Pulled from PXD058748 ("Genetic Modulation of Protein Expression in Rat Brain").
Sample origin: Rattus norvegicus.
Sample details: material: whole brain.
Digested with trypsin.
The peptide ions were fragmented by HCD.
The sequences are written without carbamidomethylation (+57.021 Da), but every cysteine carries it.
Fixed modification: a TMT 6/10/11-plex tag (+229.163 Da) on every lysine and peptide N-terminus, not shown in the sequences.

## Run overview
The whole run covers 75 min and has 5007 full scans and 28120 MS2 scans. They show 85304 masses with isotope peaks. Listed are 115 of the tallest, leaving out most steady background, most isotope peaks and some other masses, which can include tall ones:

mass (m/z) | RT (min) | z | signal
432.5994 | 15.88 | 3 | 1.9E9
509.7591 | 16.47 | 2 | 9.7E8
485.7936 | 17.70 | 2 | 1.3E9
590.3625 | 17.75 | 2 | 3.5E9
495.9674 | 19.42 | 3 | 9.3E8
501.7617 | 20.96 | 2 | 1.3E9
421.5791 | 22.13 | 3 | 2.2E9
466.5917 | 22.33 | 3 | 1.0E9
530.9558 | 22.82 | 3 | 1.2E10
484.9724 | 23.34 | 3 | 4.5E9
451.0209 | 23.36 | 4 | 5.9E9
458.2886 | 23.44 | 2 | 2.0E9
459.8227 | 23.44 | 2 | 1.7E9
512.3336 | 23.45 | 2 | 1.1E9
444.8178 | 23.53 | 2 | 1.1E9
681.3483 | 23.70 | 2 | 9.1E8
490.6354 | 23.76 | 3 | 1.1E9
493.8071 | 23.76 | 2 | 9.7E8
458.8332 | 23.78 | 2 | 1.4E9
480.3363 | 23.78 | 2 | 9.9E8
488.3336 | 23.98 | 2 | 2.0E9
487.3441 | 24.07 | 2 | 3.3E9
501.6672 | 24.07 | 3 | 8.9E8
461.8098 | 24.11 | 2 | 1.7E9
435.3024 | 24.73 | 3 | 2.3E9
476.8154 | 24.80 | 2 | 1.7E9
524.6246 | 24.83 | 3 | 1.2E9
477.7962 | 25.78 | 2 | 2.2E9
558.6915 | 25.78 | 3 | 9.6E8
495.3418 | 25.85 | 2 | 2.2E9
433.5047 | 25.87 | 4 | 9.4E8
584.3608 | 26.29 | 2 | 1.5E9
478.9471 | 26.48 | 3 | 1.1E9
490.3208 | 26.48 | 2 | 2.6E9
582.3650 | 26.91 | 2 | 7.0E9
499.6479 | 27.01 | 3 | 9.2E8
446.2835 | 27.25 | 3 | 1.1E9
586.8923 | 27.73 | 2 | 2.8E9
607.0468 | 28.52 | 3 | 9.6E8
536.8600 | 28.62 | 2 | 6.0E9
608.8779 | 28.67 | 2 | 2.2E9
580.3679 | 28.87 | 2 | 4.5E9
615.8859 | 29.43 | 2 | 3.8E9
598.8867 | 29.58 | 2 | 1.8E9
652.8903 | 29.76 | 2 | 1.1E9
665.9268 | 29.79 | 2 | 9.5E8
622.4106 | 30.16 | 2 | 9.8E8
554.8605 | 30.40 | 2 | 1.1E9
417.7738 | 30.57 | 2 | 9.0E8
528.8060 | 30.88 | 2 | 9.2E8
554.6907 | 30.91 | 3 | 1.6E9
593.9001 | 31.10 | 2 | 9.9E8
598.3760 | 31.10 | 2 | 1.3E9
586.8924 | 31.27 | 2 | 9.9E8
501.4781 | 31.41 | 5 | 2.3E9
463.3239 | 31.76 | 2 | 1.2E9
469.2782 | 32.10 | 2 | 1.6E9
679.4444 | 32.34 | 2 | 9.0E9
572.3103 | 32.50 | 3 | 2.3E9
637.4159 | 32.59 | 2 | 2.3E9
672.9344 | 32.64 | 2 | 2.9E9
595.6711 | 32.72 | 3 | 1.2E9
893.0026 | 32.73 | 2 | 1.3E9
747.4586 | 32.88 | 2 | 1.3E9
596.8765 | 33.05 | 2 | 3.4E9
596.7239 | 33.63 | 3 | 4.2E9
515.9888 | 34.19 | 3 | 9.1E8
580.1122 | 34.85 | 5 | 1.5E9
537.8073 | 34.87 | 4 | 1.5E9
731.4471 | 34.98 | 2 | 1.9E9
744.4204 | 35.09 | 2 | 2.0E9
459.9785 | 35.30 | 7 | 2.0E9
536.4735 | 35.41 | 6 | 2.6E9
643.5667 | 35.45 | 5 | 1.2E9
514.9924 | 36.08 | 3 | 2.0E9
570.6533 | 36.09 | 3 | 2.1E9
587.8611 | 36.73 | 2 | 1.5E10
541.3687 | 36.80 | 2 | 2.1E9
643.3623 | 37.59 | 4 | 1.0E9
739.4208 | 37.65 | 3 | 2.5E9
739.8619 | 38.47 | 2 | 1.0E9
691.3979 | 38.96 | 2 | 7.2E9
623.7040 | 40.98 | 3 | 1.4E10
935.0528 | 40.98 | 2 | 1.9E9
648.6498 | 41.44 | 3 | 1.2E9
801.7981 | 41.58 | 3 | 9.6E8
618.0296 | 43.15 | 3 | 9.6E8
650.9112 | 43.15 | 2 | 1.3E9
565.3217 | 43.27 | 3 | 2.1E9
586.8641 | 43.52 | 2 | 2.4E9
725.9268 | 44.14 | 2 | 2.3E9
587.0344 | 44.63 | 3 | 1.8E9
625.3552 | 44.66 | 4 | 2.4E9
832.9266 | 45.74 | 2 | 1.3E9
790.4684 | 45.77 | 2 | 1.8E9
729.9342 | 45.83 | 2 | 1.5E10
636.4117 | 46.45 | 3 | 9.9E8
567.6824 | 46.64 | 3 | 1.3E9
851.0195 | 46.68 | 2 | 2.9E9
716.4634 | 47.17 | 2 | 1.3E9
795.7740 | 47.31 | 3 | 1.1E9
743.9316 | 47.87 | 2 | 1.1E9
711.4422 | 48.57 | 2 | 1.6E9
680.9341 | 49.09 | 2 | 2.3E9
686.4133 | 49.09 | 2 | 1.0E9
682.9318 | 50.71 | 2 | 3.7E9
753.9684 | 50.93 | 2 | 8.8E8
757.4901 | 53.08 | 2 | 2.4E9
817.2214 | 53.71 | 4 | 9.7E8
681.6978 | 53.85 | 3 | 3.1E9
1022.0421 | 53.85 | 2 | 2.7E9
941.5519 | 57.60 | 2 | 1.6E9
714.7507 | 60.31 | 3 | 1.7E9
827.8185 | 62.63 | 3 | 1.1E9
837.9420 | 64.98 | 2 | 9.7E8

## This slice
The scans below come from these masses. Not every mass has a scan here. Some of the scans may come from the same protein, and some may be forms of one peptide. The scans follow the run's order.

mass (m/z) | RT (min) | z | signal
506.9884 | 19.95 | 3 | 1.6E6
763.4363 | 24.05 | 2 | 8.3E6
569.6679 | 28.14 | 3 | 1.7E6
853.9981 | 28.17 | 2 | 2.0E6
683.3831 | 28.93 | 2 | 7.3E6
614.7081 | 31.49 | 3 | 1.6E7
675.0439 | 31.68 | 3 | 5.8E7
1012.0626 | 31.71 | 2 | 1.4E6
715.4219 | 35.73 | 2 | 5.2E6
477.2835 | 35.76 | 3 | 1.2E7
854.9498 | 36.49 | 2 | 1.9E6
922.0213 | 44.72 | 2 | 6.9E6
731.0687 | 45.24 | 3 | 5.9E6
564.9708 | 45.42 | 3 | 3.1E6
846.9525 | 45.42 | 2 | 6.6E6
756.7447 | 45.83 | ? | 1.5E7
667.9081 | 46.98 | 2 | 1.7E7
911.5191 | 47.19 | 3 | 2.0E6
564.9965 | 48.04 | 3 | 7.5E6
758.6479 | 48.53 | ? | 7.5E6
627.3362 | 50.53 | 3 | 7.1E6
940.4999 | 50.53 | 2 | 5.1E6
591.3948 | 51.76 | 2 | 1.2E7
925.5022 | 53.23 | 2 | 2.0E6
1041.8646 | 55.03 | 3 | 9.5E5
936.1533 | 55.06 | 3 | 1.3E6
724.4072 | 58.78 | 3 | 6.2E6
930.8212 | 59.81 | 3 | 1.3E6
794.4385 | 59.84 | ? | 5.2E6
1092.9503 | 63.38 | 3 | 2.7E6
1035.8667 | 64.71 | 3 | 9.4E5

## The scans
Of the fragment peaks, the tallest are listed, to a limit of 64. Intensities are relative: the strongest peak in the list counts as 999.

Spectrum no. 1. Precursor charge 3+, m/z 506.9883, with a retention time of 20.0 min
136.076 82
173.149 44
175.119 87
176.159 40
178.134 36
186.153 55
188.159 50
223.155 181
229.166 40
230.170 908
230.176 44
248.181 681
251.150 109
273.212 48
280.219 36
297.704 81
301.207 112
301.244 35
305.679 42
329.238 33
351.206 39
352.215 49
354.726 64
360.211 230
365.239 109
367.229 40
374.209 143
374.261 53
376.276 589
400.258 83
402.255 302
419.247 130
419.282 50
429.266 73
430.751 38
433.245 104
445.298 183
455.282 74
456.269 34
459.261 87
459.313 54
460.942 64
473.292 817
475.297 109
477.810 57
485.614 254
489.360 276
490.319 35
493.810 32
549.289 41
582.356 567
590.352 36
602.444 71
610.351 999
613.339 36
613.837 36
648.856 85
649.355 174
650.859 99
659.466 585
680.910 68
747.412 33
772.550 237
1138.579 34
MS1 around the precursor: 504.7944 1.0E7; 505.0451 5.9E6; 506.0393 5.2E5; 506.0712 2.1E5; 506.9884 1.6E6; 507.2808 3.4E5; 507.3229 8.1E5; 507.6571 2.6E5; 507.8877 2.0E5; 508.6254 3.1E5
Matches: {"ATAHHLGLLK": 0.99}
Source protein: Developmentally-regulated GTP-binding protein 1 (Drg1, Q5I0F0)
Peaks accounted for:
b4	610.35
intact tag	230.17
b3	473.29
y1	376.28
y4	659.47
a4	582.36
b2	402.26
y2	489.36
y5	772.55
a3	445.30
internal HL-28	223.16
b5^2+	374.21
b1	301.21
internal HL	251.15
b7^2+	459.26
b3-18	455.28
y3	602.44
a2	374.26
a1	273.21
b4^2+	305.68
b6^2+	430.75
b5	747.41

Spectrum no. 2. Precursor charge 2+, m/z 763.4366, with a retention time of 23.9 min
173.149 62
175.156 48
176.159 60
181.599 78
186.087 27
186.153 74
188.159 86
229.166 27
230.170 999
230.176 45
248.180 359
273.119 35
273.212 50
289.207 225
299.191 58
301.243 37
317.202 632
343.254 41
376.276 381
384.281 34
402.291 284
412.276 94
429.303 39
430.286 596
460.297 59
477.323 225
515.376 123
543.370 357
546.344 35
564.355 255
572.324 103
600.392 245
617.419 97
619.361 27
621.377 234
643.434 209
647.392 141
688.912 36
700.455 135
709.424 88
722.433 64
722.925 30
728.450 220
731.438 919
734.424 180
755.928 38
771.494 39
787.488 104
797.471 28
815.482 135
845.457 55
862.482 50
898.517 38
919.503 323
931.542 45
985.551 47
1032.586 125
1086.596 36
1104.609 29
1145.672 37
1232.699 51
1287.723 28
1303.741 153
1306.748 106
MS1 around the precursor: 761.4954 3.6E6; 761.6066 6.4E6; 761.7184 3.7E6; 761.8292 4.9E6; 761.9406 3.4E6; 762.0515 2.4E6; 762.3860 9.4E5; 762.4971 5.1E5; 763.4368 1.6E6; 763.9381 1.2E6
Matches: {"SLLGQSM(ox)STK": 0.99}
Source protein: Trafficking protein particle complex subunit 9 (Trappc9, E9PU02)
Peaks accounted for:
intact tag	230.17
precursor-64^2+	731.44
b1	317.20
b2	430.29
y1	376.28
b3	543.37
y7-64	919.50
a2	402.29
y3	564.36
b4	600.39
a1	289.21
y2	477.32
b5	728.45
y5-64	734.42
y4-64	647.39
b6	815.48
a5	700.46
y8-64	1032.59
a3	515.38
a6	787.49
b2-18	412.28
y2-17	460.30
y6-64	862.48
b8-64	985.55
b7-64	898.52
y9-64	1145.67
b9-64	1086.60
y3-18	546.34
internal GQS	273.12
b6-18	797.47
internal GQ	186.09

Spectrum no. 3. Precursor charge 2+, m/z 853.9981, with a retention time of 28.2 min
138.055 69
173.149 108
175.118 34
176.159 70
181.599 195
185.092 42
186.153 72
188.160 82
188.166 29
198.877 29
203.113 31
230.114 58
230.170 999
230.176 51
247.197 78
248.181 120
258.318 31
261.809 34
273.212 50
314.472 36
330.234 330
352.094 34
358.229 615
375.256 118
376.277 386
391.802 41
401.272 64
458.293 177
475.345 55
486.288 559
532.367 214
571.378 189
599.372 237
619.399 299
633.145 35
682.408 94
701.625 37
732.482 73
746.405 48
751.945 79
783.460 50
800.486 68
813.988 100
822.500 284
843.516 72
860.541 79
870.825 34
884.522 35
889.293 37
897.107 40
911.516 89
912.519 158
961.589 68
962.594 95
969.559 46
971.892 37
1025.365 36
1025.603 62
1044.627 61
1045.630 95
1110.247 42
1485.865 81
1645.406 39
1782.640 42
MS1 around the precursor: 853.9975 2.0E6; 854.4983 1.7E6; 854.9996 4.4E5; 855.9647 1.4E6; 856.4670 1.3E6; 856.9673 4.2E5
Matches: {"QQLM(ox)TQISGVK": 0.99}
Source protein: 3',5'-cyclic-AMP phosphodiesterase 4B (Pde4b, P14646)
Peaks accounted for:
intact tag	230.17
b1	358.23
b2	486.29
y1	376.28
a1	330.23
y4	619.40
b3	599.37
y3	532.37
a3	571.38
a2	458.29
b4-64	682.41
b6-64	911.52
y6	860.54
y5	732.48
y6-17	843.52
y7	961.59
y8-64	1044.63
internal TQ	230.11
y2	475.35
b5-64	783.46
b4	746.41

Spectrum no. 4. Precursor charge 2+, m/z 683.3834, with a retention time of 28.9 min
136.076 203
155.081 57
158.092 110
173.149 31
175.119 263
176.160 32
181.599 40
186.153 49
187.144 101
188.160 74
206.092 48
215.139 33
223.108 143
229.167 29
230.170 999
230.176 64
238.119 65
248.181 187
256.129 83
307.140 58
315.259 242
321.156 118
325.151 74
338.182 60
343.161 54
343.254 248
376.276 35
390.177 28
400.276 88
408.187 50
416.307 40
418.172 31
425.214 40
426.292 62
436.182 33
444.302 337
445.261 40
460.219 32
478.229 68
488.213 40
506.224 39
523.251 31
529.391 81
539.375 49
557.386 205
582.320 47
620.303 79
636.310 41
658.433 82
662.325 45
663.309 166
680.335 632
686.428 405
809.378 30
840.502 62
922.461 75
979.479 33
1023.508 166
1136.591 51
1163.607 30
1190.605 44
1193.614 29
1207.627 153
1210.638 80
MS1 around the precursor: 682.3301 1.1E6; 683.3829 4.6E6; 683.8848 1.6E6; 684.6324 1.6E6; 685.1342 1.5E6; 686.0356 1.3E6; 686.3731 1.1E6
Matches: {"ITIEPGTSYR": 0.99}
Source protein: protein-tyrosine-phosphatase (Ptprd, A0ABK0LD14)
Peaks accounted for:
intact tag	230.17
y6	680.34
b4	686.43
b2	444.30
y1	175.12
b1	343.25
a1	315.26
b3	557.39
immonium Y	136.08
y9	1023.51
y6-17	663.31
y2-17	321.16
y1-17	158.09
internal TI-28	187.14
internal PGT	256.13
a4	658.43
a3	529.39
y8	922.46
internal PGT-18	238.12
b2-18	426.29
b6	840.50
y2	338.18
internal PG	155.08
internal PGTS	343.16
y3-17	408.19
b3-18	539.38
y6-18	662.33
y3	425.21
a2	416.31
internal PGTSY	506.22
internal TI	215.14
y7	809.38

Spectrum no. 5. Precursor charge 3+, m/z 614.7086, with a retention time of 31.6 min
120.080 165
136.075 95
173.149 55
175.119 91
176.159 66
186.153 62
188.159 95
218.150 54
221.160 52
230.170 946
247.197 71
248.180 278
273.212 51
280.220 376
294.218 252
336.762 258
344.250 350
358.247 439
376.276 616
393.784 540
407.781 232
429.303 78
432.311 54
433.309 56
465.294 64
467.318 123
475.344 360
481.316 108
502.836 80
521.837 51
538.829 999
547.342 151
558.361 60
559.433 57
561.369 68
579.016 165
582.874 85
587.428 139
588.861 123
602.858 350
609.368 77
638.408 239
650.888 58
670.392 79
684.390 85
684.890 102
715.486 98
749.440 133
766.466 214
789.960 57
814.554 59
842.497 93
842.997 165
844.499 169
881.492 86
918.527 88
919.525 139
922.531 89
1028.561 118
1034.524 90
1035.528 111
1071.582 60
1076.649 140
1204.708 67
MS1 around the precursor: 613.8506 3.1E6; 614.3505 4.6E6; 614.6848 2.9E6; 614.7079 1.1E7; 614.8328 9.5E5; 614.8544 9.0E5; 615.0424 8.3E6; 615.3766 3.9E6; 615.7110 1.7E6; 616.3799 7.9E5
Matches: {"KQVFDQYVK": 0.99}
Source protein: Transcription elongation regulator 1 (Tcerg1, A0ABK0LU61)
Peaks accounted for:
b5^2+	538.83
intact tag	230.17
y1	376.28
b2^2+	358.25
y2	475.34
b6^2+	602.86
b1^2+	294.22
y3	638.41
b3^2+	407.78
y4	766.47
immonium F	120.08
b5	1076.65
b1	587.43
y4-17	749.44
y6	1028.56
b4^2+	481.32
b7^2+ 13C	684.89
b2	715.49
immonium Y	136.08
y5	881.49
b7^2+	684.39
b6	1204.71
b3	814.55
a1	559.43

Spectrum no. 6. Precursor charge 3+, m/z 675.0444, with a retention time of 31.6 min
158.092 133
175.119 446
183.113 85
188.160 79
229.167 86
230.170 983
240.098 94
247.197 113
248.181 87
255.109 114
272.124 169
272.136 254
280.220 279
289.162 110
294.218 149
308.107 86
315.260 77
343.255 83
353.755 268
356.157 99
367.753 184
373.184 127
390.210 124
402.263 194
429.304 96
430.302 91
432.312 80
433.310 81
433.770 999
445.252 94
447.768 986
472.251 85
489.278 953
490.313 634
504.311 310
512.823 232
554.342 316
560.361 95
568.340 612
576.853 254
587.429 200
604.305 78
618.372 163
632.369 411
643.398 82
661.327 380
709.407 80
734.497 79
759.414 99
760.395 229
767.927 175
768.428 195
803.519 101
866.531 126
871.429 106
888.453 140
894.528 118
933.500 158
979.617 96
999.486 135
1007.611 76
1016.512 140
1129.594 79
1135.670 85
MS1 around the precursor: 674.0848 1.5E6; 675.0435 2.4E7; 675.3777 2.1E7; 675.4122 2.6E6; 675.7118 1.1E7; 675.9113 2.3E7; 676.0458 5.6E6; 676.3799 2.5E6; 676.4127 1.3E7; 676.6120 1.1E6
Matches: {"KFCIQQVGDVTNR": 0.99}
Source protein: Receptor-type tyrosine-protein phosphatase alpha (Ptpra, A0A8J8YBN3)
Peaks accounted for:
b3^2+	447.77
intact tag	230.17
y4	489.28
b5^2+	568.34
y1	175.12
b6^2+	632.37
y6	661.33
b4^2+	504.31
y2-17	272.14
y7	760.40
b1	587.43
b9^2+ 13C	768.43
b2^2+	367.75
b9^2+	767.93
internal VGD	272.12
b1^2+	294.22
y8	888.45
y9	1016.51
y9-17	999.49
y1-17	158.09
y3-17	373.18
a3	866.53
y3	390.21
b3	894.53
y2	289.16
y8-17	871.43
b9-17^2+	759.41
a4	979.62
internal FC	308.11
y4-17	472.25
b5	1135.67
b2	734.50
y10	1129.59
y5	604.31
b4	1007.61

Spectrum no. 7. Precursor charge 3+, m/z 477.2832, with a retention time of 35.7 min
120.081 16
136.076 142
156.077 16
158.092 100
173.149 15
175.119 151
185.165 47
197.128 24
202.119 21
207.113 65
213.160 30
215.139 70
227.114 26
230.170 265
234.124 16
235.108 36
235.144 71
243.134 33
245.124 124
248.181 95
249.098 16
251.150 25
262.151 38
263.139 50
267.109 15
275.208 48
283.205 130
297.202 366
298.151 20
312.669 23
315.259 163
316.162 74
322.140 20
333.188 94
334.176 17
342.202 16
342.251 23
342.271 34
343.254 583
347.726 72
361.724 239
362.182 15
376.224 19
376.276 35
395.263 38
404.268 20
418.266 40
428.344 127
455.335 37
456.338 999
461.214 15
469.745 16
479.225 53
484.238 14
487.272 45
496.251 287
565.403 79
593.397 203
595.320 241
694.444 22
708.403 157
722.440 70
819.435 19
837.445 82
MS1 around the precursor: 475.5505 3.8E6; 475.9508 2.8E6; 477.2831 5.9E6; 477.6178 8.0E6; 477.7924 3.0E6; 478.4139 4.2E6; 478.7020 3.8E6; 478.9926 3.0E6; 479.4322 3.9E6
Matches: {"LLHELVYASR": 0.99}
Source protein: Trafficking protein particle complex subunit 9 (Trappc9, E9PU02)
Peaks accounted for:
b2	456.34
b1	343.25
b3^2+	297.20
y4	496.25
intact tag	230.17
y5	595.32
b4^2+	361.72
b3	593.40
a1	315.26
y6	708.40
y1	175.12
immonium Y	136.08
a2	428.34
y2-17	245.12
y1-17	158.09
y3	333.19
y7	837.45
a3	565.40
y3-17	316.16
internal VY-28	235.14
b4	722.44
internal EL-28	215.14
internal YA-28	207.11
y4-17	479.23
internal VY	263.14
internal LV-28	185.17
b5^2+	418.27
y2	262.15
internal YA	235.11
internal EL	243.13
internal LV	213.16
internal LH	251.15
a4	694.44
internal YAS	322.14
y7-18	819.44
internal LVY	376.22
internal VYA	334.18
internal HE-18	249.10
internal ELV	342.20
internal HE	267.11

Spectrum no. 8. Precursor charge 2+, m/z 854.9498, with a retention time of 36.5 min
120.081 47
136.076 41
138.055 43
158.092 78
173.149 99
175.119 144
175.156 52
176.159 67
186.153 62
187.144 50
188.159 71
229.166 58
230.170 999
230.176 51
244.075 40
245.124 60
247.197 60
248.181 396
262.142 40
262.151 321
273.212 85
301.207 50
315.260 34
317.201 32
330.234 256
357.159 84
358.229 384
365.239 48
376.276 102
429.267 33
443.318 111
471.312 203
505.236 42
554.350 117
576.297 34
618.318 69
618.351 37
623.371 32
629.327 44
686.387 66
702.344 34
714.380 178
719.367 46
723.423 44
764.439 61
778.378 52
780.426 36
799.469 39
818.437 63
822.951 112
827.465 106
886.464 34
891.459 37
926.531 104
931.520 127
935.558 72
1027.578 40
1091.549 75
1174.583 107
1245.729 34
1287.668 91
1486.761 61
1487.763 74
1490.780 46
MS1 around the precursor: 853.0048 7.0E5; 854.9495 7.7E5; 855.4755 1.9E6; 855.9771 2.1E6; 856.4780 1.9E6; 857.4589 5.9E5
Matches: {"QLM(ox)CIVTLGGESR": 0.99}
Source protein: Intercellular adhesion molecule 5 (Icam5, D4A435)
Peaks accounted for:
intact tag	230.17
b1	358.23
y2	262.15
a1	330.23
b2	471.31
b4-64	714.38
y1	175.12
y9	931.52
b3-64	554.35
precursor-64^2+	822.95
a2	443.32
y11-64	1174.58
b5-64	827.47
b6-64	926.53
y12-64	1287.67
y1-17	158.09
y10	1091.55
y6	618.32
y8	818.44
y2-17	245.12
b4	778.38
y7	719.37
y5	505.24
b7-64	1027.58
b5	891.46
b3	618.35
y7-17	702.34

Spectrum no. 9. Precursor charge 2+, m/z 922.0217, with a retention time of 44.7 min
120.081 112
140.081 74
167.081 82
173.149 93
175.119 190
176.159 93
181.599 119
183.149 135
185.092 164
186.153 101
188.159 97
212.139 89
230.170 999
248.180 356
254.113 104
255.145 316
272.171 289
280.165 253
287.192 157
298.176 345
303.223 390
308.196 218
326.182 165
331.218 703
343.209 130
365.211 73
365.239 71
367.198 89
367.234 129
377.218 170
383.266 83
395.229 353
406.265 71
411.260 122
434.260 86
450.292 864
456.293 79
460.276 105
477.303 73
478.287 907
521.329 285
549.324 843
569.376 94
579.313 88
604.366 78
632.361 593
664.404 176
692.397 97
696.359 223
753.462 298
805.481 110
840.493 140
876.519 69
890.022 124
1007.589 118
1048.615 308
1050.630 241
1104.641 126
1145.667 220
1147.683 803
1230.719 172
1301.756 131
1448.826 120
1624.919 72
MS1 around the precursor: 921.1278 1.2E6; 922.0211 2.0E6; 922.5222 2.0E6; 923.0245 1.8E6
Matches: {"TFAM(ox)PPLSPSLIAPR": 0.99}
Source protein: Intercellular adhesion molecule 5 (Icam5, D4A435)
Peaks accounted for:
intact tag	230.17
b2	478.29
a2	450.29
b3	549.32
y11	1147.68
b1	331.22
b4-64	632.36
a1	303.22
internal PPLS	395.23
internal PLS	298.18
y2-17	255.15
y7	753.46
y2	272.17
a3	521.33
internal PLS-18	280.17
y10	1050.63
b4	696.36
internal PPL	308.20
y1	175.12
y12-64	1230.72
y3-17	326.18
internal SP	185.09
y8	840.49
y13-64	1301.76
y3	343.21
precursor-64^2+	890.02
internal PSLI	411.26
y14-64	1448.83
immonium F	120.08
b2-18	460.28
y5	569.38
internal PPLSPS	579.31
internal SP-18	167.08
y4	456.29

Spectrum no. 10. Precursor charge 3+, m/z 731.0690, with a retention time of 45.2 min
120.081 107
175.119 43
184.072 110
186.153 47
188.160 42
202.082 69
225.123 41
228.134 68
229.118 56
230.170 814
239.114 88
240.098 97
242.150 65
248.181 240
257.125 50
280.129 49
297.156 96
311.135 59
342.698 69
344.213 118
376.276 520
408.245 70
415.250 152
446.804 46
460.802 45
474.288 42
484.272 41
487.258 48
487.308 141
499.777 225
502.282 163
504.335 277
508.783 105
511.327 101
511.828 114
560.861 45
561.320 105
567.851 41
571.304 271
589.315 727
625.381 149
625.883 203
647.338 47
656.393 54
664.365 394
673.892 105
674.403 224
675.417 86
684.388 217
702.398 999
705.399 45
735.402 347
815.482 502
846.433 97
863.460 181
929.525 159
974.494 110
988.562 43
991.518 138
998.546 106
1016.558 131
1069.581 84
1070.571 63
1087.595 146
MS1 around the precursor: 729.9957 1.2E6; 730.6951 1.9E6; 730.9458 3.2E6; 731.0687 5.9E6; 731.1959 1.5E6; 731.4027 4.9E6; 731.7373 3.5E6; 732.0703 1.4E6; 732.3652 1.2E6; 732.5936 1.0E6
Matches: {"NASSILNSAIQQACQK": 0.99}
Source protein: A-kinase anchor protein SPHKAP (Sphkap, P0C6C0)
Peaks accounted for:
b5	702.40
intact tag	230.17
b4	589.32
y1	376.28
b6	815.48
y3	664.37
y4	735.40
y2	504.34
b4-18	571.30
a5	674.40
b5-18	684.39
y5	863.46
b3	502.28
b7	929.53
b2	415.25
b9	1087.60
y2-17	487.31
y6	991.52
b8	1016.56
b1	344.21
internal NS-18	184.07
y6-17	974.49
b8-18	998.55
a4	561.32
y5-17	846.43
b9-18	1069.58
internal NS	202.08
internal LN	228.13
internal IQ	242.15
b9-17	1070.57
internal QQ	257.13
y3-17	647.34
a8	988.56
a3	474.29
b3-18	484.27

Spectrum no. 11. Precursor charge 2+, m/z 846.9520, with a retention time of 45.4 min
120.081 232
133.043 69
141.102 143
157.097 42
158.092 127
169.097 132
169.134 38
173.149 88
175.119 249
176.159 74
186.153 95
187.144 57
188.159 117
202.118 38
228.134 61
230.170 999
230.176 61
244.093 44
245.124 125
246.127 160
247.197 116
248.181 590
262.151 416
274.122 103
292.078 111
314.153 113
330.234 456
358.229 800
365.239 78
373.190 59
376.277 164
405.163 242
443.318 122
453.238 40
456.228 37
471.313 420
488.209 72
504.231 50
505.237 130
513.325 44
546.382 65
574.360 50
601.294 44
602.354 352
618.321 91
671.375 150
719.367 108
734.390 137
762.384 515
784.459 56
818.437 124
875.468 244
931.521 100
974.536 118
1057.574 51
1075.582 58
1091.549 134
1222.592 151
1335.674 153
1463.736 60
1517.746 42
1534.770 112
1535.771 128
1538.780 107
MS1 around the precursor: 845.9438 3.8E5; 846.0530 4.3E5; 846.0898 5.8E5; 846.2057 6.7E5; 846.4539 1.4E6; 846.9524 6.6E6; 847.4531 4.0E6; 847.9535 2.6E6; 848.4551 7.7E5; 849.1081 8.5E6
Relative to scan 8, this peptide measures about 16.00 Da lighter. Recurring here: that scan's y1, y2, y5, y6, y7, y8, y9 and y10. Shifted by that mass: that scan's b3 to 602.35, b4 to 762.38, b5 to 875.47.
Matches: {"QLMCIVTLGGESR": 0.99}
Source protein: Intercellular adhesion molecule 5 (Icam5, D4A435)
Peaks accounted for:
intact tag	230.17
b1	358.23
b4	762.38
a1	330.23
b2	471.31
y2	262.15
b3	602.35
y1	175.12
b5	875.47
internal LMC	405.16
internal CI-28	246.13
y12	1335.67
y11	1222.59
a4	734.39
y10	1091.55
y5	505.24
y1-17	158.09
y2-17	245.12
y8	818.44
a2	443.32
b6	974.54
internal MC	292.08
y7	719.37
internal CI	274.12
y9	931.52
y6	618.32
y5-17	488.21
immonium C(cam)	133.04
internal LGG	228.13
internal CIV	373.19
b7	1075.58
b7-18	1057.57
a3	574.36
internal MCIV	504.23
internal GGE	244.09
y6-17	601.29

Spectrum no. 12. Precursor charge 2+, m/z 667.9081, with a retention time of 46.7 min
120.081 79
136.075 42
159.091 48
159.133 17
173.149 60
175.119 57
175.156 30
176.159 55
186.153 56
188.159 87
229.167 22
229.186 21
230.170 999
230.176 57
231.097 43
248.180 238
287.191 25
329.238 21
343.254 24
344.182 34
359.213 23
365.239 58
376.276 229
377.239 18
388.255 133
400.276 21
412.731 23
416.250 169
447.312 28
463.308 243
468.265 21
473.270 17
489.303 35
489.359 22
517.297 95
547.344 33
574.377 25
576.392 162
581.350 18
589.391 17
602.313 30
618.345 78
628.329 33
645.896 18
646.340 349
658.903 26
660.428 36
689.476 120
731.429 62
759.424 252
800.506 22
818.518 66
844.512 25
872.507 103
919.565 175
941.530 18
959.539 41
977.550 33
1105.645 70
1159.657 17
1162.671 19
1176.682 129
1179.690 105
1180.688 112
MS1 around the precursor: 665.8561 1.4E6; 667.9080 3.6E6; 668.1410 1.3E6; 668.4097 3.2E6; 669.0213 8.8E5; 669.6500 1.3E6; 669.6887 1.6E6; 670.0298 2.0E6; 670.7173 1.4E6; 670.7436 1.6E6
Matches: {"WTELLSK": 0.99}
Source protein: Microtubule-actin cross-linking factor 1 (Macf1, D3ZHV2)
Peaks accounted for:
intact tag	230.17
b3	646.34
b4	759.42
y2	463.31
y1	376.28
y6	919.57
b1	416.25
y3	576.39
a1	388.26
y4	689.48
b5	872.51
b2	517.30
a3	618.35
y5	818.52
a4	731.43
immonium W	159.09
internal TE	231.10
b6	959.54
a2	489.30
internal TEL	344.18
b3-18	628.33
precursor-18^2+	658.90
a5	844.51
y5-18	800.51
b6-18	941.53

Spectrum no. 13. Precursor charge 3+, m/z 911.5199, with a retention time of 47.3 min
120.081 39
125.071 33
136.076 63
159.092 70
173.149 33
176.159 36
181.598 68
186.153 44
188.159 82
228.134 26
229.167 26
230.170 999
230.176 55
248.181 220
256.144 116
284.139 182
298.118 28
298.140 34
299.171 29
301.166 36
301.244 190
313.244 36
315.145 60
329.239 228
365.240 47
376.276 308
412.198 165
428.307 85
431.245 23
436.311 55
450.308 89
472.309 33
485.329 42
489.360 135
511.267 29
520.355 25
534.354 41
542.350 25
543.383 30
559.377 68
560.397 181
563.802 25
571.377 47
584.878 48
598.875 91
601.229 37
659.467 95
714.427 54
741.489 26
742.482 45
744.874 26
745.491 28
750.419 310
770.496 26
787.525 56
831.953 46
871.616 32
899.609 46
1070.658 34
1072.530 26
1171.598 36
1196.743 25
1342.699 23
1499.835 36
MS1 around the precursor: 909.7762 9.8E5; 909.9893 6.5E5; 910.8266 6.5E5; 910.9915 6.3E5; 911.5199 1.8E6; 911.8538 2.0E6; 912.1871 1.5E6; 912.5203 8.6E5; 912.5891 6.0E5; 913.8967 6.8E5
Matches: {"VVGGKPAEMGDYPWQVAIK": 0.99}
Source protein: Complement factor I (Cfi, Q9WUW3)
Peaks accounted for:
intact tag	230.17
b11^2+	750.42
y1	376.28
b1	329.24
a1	301.24
internal PW	284.14
y3	560.40
internal PWQ	412.20
y2	489.36
internal PW-28	256.14
y4	659.47
b8^2+	598.88
b5^2+	450.31
b2	428.31
immonium W	159.09
immonium Y	136.08
internal WQ	315.15
y5	787.53
internal VGGK	571.38
b5	899.61
b12^2+	831.95
b3	485.33
b7^2+	534.35
internal PAEMGD	601.23
b11	1499.84
internal PAE	298.14
y7	1070.66
internal GGK	472.31
a5	871.62
internal QVA	299.17
internal PWQV	511.27
y5-17	770.50
internal QV	228.13
b4	542.35
b8	1196.74

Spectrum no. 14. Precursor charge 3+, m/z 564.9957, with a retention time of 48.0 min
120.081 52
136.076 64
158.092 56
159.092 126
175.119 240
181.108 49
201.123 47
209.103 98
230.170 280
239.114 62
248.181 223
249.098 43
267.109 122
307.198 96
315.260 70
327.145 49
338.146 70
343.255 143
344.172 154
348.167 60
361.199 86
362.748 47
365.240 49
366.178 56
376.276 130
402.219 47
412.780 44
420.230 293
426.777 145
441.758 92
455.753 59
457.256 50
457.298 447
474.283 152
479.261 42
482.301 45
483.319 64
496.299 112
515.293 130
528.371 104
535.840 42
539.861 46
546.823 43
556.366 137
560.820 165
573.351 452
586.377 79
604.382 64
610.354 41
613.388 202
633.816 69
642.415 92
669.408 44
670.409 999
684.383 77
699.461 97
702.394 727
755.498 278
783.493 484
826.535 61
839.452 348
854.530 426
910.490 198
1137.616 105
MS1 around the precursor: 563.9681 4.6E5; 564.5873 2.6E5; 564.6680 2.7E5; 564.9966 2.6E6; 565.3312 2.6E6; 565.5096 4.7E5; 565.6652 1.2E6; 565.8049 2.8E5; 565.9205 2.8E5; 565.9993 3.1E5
Matches: {"LNVGGLAHEVLWR": 0.99}
Source protein: Potassium voltage-gated channel subfamily B member 1 (Kcnb1, P15387)
Peaks accounted for:
b5	670.41
y5	702.39
b6	783.49
y4	573.35
b2	457.30
b7	854.53
y6	839.45
y6^2+	420.23
intact tag	230.17
a6	755.50
y1	175.12
b4	613.39
y7	910.49
b9^2+	560.82
y2-17	344.17
y3	474.28
b1	343.26
b3	556.37
immonium W	159.09
internal HE	267.11
b8^2+	496.30
y10	1137.62
a3	528.37
internal AH	209.10
a5	642.42
y2	361.20
y5-18	684.38
internal AHE	338.15
a1	315.26
internal HE-28	239.11
a7	826.54
internal HEV-18	348.17
y7^2+	455.75
y1-17	158.09
internal HEV	366.18
y3-17	457.26
internal AH-28	181.11
internal HE-18	249.10
internal HEVL	479.26
b10^2+	610.35

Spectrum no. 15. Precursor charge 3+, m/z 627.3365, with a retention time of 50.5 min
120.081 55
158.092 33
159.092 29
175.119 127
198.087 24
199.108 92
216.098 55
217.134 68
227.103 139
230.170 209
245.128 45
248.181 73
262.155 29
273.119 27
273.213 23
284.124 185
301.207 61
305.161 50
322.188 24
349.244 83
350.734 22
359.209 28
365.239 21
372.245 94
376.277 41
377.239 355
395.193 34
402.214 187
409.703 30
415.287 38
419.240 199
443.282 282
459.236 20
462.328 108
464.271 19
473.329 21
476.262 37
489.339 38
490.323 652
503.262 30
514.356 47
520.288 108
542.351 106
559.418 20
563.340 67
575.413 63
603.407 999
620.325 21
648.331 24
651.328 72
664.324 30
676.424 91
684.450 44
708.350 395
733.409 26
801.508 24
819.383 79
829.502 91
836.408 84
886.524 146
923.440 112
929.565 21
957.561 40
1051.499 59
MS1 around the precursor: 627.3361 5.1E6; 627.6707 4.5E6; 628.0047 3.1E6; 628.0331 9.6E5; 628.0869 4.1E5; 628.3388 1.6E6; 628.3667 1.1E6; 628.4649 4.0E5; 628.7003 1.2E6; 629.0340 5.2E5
Matches: {"FILPEGASQGMTPFR": 0.99}
Source protein: Microtubule-actin cross-linking factor 1 (Macf1, D3ZHV2)
Peaks accounted for:
b3	603.41
b2	490.32
y6	708.35
b1	377.24
intact tag	230.17
y3	419.24
y3-17	402.21
internal PEG	284.12
b6	886.52
internal PE	227.10
y1	175.12
y8	923.44
a2	462.33
y4	520.29
internal TP	199.11
b5	829.50
y7	836.41
a1	349.24
y7-17	819.38
y5	651.33
internal PF-28	217.13
a3	575.41
y10	1051.50
internal SQ	216.10
immonium F	120.08
y2-17	305.16
internal PF	245.13
b7	957.56
y1-17	158.09
y7-18^2+	409.70
y4-17	503.26
internal SQG	273.12
internal SQ-18	198.09
y2	322.19
a5	801.51
a7	929.57

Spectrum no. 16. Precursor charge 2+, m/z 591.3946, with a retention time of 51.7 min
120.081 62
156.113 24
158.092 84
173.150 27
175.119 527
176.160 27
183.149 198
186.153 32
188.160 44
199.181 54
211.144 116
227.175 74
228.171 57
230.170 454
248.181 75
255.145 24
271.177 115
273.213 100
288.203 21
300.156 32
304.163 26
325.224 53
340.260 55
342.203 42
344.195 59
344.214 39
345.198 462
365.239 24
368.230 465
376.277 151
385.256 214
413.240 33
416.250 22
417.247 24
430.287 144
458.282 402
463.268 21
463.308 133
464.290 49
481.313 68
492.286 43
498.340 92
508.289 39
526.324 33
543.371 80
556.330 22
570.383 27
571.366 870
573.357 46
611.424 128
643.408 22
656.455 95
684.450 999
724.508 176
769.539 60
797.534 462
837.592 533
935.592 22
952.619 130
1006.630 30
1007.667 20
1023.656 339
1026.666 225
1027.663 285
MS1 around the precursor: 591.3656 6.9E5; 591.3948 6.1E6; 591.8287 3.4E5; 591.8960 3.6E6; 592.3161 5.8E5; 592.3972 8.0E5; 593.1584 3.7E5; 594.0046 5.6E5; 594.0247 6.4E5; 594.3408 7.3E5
Matches: {"DILLLPLR": 0.99}
Source protein: Ras and Rab interactor 1 (Rin1, M0R999)
Peaks accounted for:
b4	684.45
b3	571.37
y7	837.59
y1	175.12
y3-17	368.23
b5	797.53
b1	345.20
intact tag	230.17
b2	458.28
y3	385.26
internal LP-28	183.15
y6	724.51
a2	430.29
y5	611.42
internal LP	211.14
y2-17	271.18
a4	656.46
y4	498.34
y1-17	158.09
a3	543.37
internal IL	227.18
y4-17	481.31
a5	769.54
internal ILL	340.26
internal IL-28	199.18
y2	288.20
b7	1007.67

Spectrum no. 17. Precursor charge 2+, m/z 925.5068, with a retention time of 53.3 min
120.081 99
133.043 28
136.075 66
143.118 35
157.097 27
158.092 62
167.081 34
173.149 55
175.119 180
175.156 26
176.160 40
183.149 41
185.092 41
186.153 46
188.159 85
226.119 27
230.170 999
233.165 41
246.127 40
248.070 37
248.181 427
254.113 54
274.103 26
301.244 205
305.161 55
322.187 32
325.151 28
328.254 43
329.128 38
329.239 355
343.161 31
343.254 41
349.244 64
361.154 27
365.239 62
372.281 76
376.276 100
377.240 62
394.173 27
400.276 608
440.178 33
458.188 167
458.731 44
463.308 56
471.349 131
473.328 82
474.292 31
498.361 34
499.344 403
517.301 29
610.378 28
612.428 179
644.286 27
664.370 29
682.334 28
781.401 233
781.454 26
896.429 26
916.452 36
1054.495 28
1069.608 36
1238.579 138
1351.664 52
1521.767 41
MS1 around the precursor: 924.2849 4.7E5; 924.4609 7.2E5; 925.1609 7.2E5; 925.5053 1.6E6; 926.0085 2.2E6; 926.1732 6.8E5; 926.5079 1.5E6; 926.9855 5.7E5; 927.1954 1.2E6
Matches: {"VAVLPSSADVSCLFR": 0.99}
Source protein: WW and C2 domain containing 2 (Wwc2, D4AEJ5)
Peaks accounted for:
intact tag	230.17
b2	400.28
b3	499.34
b1	329.24
y6	781.40
a1	301.24
y1	175.12
b4	612.43
internal PSSAD	458.19
y11	1238.58
a3	471.35
immonium F	120.08
a2	372.28
y1-17	158.09
y2-17	305.16
y12	1351.66
internal PS	185.09
y14	1521.77
internal SC	248.07
b9	1069.61
internal PS-18	167.08
y2	322.19
internal PSSA	343.16
y5	682.33
y9	1054.50
immonium C(cam)	133.04
internal PS-28	157.10
internal SCL	361.15
y7	896.43
internal SAD	274.10

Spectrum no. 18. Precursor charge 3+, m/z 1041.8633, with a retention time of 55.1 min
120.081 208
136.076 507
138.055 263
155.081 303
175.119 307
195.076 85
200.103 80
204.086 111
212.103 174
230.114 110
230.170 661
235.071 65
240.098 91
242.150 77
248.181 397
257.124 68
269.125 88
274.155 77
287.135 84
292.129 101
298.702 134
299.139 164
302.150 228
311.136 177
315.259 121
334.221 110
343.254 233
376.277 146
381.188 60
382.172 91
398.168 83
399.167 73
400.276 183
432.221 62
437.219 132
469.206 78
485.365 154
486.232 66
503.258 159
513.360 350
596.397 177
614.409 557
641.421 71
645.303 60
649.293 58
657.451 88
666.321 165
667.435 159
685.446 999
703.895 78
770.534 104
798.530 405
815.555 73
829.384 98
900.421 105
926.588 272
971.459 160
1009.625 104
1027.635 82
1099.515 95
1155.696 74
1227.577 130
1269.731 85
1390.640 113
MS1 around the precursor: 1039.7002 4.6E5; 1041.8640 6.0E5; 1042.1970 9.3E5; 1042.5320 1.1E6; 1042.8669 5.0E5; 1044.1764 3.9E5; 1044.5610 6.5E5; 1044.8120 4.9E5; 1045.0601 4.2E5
Matches: {"LGLTAIQTQNPGFYYQQAAYYAQER": 0.99}
Source protein: Trafficking protein particle complex subunit 11 (Trappc11, D3ZHI8)
Peaks accounted for:
b5	685.45
intact tag	230.17
b4	614.41
immonium Y	136.08
b6	798.53
b3	513.36
y1	175.12
internal PG	155.08
b7	926.59
b1	343.25
internal PGF	302.15
immonium F	120.08
b2	400.28
b4-18	596.40
internal NP	212.10
y5	666.32
y8	971.46
y4	503.26
b5-18	667.44
a3	485.37
y10	1227.58
a1	315.26
y11	1390.64
internal QT	230.11
y7	900.42
b8-18	1009.63
a6	770.53
internal YQ	292.13
y6	829.38
y9	1099.52
a5	657.45
internal NPG	269.13
b10	1269.73
y2-17	287.14
internal AYY	398.17
b8	1027.64
internal QA	200.10
internal AAYY	469.21
internal IQ	242.15
b9	1155.70
internal QQ	257.12
y8^2+	486.23
y3	432.22
y5-17	649.29

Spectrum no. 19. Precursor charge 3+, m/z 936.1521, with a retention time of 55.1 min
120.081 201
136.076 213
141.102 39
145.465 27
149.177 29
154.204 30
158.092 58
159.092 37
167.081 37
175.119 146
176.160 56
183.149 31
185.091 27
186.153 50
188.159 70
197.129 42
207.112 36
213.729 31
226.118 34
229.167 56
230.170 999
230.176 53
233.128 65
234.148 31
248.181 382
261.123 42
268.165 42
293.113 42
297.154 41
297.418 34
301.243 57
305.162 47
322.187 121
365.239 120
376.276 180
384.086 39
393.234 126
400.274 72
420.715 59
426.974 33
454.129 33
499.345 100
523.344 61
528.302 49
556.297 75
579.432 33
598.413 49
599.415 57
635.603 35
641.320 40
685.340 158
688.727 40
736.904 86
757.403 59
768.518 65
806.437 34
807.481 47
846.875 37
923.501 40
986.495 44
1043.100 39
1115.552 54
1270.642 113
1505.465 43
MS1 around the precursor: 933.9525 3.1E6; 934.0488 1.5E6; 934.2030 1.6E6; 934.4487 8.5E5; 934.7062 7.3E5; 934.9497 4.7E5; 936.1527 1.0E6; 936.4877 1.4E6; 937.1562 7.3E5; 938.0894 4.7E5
Matches: {"YYEISTEKPYLSYLM(ox)EFR": 0.99}
Source protein: Coronin (Coro2b, F1LMV9)
Peaks accounted for:
intact tag	230.17
immonium Y	136.08
immonium F	120.08
b3	685.34
y1	175.12
b1	393.23
y2	322.19
a1	365.24
y10-64	1270.64
b8^2+	736.90
b2	556.30
y1-17	158.09
b7	1115.55
a2	528.30
y2-17	305.16
b6	986.50
b11^2+	923.50
y3^2+	226.12

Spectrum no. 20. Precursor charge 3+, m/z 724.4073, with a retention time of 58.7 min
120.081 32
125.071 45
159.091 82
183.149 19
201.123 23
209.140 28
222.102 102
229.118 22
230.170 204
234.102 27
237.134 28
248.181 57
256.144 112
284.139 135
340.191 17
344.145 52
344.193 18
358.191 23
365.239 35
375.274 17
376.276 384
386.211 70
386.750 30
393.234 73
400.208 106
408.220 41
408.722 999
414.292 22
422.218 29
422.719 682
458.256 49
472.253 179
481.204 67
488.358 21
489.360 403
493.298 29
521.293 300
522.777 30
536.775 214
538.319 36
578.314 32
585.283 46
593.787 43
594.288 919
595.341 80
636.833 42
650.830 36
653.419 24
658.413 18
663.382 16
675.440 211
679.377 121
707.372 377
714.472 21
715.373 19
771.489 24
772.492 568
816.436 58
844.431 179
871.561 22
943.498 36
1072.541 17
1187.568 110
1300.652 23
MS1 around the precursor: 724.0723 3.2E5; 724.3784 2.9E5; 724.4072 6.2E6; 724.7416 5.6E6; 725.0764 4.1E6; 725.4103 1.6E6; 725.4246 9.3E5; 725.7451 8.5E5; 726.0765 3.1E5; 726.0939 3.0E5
Matches: {"YQWHVEDLVPWIK": 0.99}
Source protein: Microtubule-actin cross-linking factor 1 (Macf1, D3ZHV2)
Peaks accounted for:
b7^2+	594.29
b4^2+	422.72
y4	772.49
y2	489.36
y1	376.28
b3	707.37
b2	521.29
b6^2+	536.78
y3	675.44
intact tag	230.17
b4	844.43
b5^2+	472.25
internal PW	284.14
a3	679.38
internal PW-28	256.14
b7	1187.57
immonium W	159.09
b1	393.23
internal HVED	481.20
a4	816.44
internal VED	344.15
b7-18^2+	585.28
b5	943.50
b8^2+	650.83
a1	365.24
y4^2+	386.75
a2	493.30
internal HV	237.13
internal HV-28	209.14
b8	1300.65
internal VE-28	201.12
internal VE	229.12
y5	871.56
y3-17	658.41
b6	1072.54

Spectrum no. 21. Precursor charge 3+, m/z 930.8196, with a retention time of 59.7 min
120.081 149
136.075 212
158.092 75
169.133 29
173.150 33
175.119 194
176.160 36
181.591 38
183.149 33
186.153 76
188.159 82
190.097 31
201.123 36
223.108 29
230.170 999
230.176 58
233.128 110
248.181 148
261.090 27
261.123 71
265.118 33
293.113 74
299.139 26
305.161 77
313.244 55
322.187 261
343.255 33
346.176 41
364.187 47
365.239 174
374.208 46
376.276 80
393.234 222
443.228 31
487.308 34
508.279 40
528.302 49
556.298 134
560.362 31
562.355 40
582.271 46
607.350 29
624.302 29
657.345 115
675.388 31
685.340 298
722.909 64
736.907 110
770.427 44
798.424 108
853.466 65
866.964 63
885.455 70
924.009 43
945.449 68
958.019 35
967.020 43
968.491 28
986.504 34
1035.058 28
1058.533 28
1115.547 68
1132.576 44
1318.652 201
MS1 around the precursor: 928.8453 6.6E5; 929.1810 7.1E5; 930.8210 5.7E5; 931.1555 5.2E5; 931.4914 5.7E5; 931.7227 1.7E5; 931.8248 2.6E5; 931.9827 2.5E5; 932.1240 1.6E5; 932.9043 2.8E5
Relative to scan 19, this peptide measures about 16.00 Da lighter. The peaks in common include that scan's b1, b2, b3, b6, b7, b8^2+, y1 and y2.
Matches: {"YYEISTEKPYLSYLMEFR": 0.99}
Source protein: Coronin (Coro2b, F1LMV9)
Peaks accounted for:
intact tag	230.17
b3	685.34
y2	322.19
b1	393.23
immonium Y	136.08
y10	1318.65
y1	175.12
a1	365.24
immonium F	120.08
b2	556.30
a3	657.35
internal PY-28	233.13
b8^2+	736.91
b4	798.42
y2-17	305.16
y1-17	158.09
internal YE	293.11
internal PY	261.12
b5	885.46
y7	945.45
b7	1115.55
b10^2+	866.96
a2	528.30
internal YLS	364.19
internal PYL	374.21
y4	582.27
a4	770.43
b12^2+	967.02
internal YLS-18	346.18
internal IS	201.12
b12-18^2+	958.02
internal EK	487.31
b6	986.50
internal YE-28	265.12
internal STEK	675.39
internal PYLSY	624.30
y8	1058.53
b6-18	968.49
internal ME	261.09

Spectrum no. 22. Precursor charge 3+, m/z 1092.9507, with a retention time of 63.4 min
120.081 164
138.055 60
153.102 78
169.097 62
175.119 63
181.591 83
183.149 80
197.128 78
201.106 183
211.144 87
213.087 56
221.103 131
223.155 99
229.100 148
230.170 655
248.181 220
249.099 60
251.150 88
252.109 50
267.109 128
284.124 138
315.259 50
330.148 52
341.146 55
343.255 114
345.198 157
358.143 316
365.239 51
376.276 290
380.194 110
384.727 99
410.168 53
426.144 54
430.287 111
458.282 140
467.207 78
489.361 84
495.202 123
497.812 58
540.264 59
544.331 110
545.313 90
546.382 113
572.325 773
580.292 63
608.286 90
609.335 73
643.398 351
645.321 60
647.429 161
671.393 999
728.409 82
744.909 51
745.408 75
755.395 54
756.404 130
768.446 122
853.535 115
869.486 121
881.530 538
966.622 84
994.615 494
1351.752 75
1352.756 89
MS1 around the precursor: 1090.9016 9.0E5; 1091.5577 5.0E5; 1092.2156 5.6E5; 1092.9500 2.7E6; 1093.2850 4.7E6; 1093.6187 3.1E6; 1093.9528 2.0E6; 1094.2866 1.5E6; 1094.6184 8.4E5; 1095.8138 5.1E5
Matches: {"DINVPLLPMEHLIVPADTSMTLTGLK": 0.99}
Source protein: protein-tyrosine-phosphatase (Ptprd, A0ABK0LD14)
Peaks accounted for:
b4	671.39
b3	572.33
intact tag	230.17
b6	881.53
b7	994.62
a4	643.40
internal PME	358.14
y1	376.28
internal PM-28	201.11
y4	647.43
b1	345.20
internal PM	229.10
b2	458.28
internal PAD	284.12
internal EH	267.11
internal PMEH	495.20
b5	768.45
a6	853.54
y3	546.38
a2	430.29
internal EHL	380.19
a3	544.33
internal HL-28	223.16
internal PMEHL	608.29
b10 13C	1352.76
internal HL	251.15
internal PL	211.14
a7	966.62
y2	489.36
internal PL-28	183.15
internal VP	197.13
b10	1351.75
b11^2+ 13C	745.41
internal PA	169.10
internal EH-18	249.10
b11^2+	744.91

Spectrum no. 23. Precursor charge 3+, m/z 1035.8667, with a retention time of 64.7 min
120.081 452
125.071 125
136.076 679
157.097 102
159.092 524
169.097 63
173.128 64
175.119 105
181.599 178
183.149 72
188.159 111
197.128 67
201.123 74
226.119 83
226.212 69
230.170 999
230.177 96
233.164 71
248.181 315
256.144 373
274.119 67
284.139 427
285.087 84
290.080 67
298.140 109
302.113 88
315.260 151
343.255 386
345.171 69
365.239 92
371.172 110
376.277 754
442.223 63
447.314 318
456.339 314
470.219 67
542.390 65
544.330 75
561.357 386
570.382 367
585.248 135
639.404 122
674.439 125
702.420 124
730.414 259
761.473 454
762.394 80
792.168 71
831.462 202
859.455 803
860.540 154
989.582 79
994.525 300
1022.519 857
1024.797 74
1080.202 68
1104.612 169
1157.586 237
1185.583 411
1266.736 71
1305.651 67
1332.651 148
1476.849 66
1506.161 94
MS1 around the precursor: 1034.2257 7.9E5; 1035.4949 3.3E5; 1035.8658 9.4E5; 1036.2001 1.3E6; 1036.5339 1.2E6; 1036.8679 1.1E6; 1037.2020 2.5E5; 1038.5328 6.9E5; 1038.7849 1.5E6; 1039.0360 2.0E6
Matches: {"ILNCEYYFISPWWDEVSLNAK": 0.99}
Source protein: Calcium/calmodulin-dependent protein kinase type IV (Camk4, P13234)
Peaks accounted for:
intact tag	230.17
b6	1022.52
b5	859.46
y1	376.28
immonium Y	136.08
immonium W	159.09
y5	761.47
immonium F	120.08
internal PW	284.14
b7	1185.58
b1	343.26
y3	561.36
internal PW-28	256.14
b3	570.38
y2	447.31
b2	456.34
a6	994.53
b4	730.41
a7	1157.59
a5	831.46
y8	1104.61
y6	860.54
a1	315.26
b8	1332.65
internal PWWD	585.25
y4	674.44
a4	702.42
internal SPW	371.17
internal WD	302.11
y7	989.58
y3-17	544.33
internal IS	201.12
internal WD-28	274.12
internal CE	290.08
internal PWW	470.22
a3	542.39
internal IS-28	173.13

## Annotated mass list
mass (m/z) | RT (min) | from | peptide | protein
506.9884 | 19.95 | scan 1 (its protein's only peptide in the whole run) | ATAHHLGLLK | Drg1 (rests on one peptide)
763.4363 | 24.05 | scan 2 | SLLGQSM(ox)STK | Trappc9
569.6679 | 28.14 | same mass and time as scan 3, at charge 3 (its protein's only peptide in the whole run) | QQLM(ox)TQISGVK | Pde4b (rests on one peptide)
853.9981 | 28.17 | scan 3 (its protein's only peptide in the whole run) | QQLM(ox)TQISGVK | Pde4b (rests on one peptide)
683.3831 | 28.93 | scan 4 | ITIEPGTSYR | Ptprd
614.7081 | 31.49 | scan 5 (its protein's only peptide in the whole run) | KQVFDQYVK | Tcerg1 (rests on one peptide)
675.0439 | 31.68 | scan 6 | KFCIQQVGDVTNR | Ptpra
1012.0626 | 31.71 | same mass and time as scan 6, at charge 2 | KFCIQQVGDVTNR | Ptpra
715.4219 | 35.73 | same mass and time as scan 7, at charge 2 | LLHELVYASR | Trappc9
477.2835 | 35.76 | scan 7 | LLHELVYASR | Trappc9
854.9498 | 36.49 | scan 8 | QLM(ox)CIVTLGGESR | Icam5
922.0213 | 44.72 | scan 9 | TFAM(ox)PPLSPSLIAPR | Icam5
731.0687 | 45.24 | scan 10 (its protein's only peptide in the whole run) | NASSILNSAIQQACQK | Sphkap (rests on one peptide)
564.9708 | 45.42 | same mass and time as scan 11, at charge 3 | QLMCIVTLGGESR | Icam5
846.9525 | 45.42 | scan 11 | QLMCIVTLGGESR | Icam5
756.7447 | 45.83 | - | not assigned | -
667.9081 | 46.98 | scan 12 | WTELLSK | Macf1
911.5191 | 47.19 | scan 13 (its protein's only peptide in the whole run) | VVGGKPAEMGDYPWQVAIK | Cfi (rests on one peptide)
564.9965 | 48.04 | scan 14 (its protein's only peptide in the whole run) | LNVGGLAHEVLWR | Kcnb1 (rests on one peptide)
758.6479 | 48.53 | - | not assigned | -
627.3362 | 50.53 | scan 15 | FILPEGASQGMTPFR | Macf1
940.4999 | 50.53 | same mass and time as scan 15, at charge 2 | FILPEGASQGMTPFR | Macf1
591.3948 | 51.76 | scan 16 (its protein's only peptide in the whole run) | DILLLPLR | Rin1 (rests on one peptide)
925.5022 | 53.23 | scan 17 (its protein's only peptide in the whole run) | VAVLPSSADVSCLFR | Wwc2 (rests on one peptide)
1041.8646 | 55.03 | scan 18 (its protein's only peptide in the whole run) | LGLTAIQTQNPGFYYQQAAYYAQER | Trappc11 (rests on one peptide)
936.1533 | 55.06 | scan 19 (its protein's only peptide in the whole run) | YYEISTEKPYLSYLM(ox)EFR | Coro2b (rests on one peptide)
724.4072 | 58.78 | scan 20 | YQWHVEDLVPWIK | Macf1
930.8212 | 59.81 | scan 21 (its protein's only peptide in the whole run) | YYEISTEKPYLSYLMEFR | Coro2b (rests on one peptide)
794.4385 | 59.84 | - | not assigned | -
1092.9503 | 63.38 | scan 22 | DINVPLLPMEHLIVPADTSMTLTGLK | Ptprd
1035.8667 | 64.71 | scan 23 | ILNCEYYFISPWWDEVSLNAK | Camk4

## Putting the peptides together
- Scans 2 and 7: 2 peptides of Trafficking protein particle complex subunit 9 (Trappc9, E9PU02). These scans cover residues 454-463 and 550-559 of its 1139 residues.
- Scans 4 and 22: 2 peptides of protein-tyrosine-phosphatase (Ptprd, A0ABK0LD14). These scans cover residues 565-574 and 963-988 of its 1929 residues.
- Scans 8, 9 and 11: 2 peptides of Intercellular adhesion molecule 5 (Icam5, D4A435). These scans cover residues 223-237 and 299-311 of its 917 residues.
- Scans 12, 15 and 20: 3 peptides of Microtubule-actin cross-linking factor 1 (Macf1, D3ZHV2). These scans cover residues 2846-2858, 3367-3373 and 5244-5258 of its 5430 residues.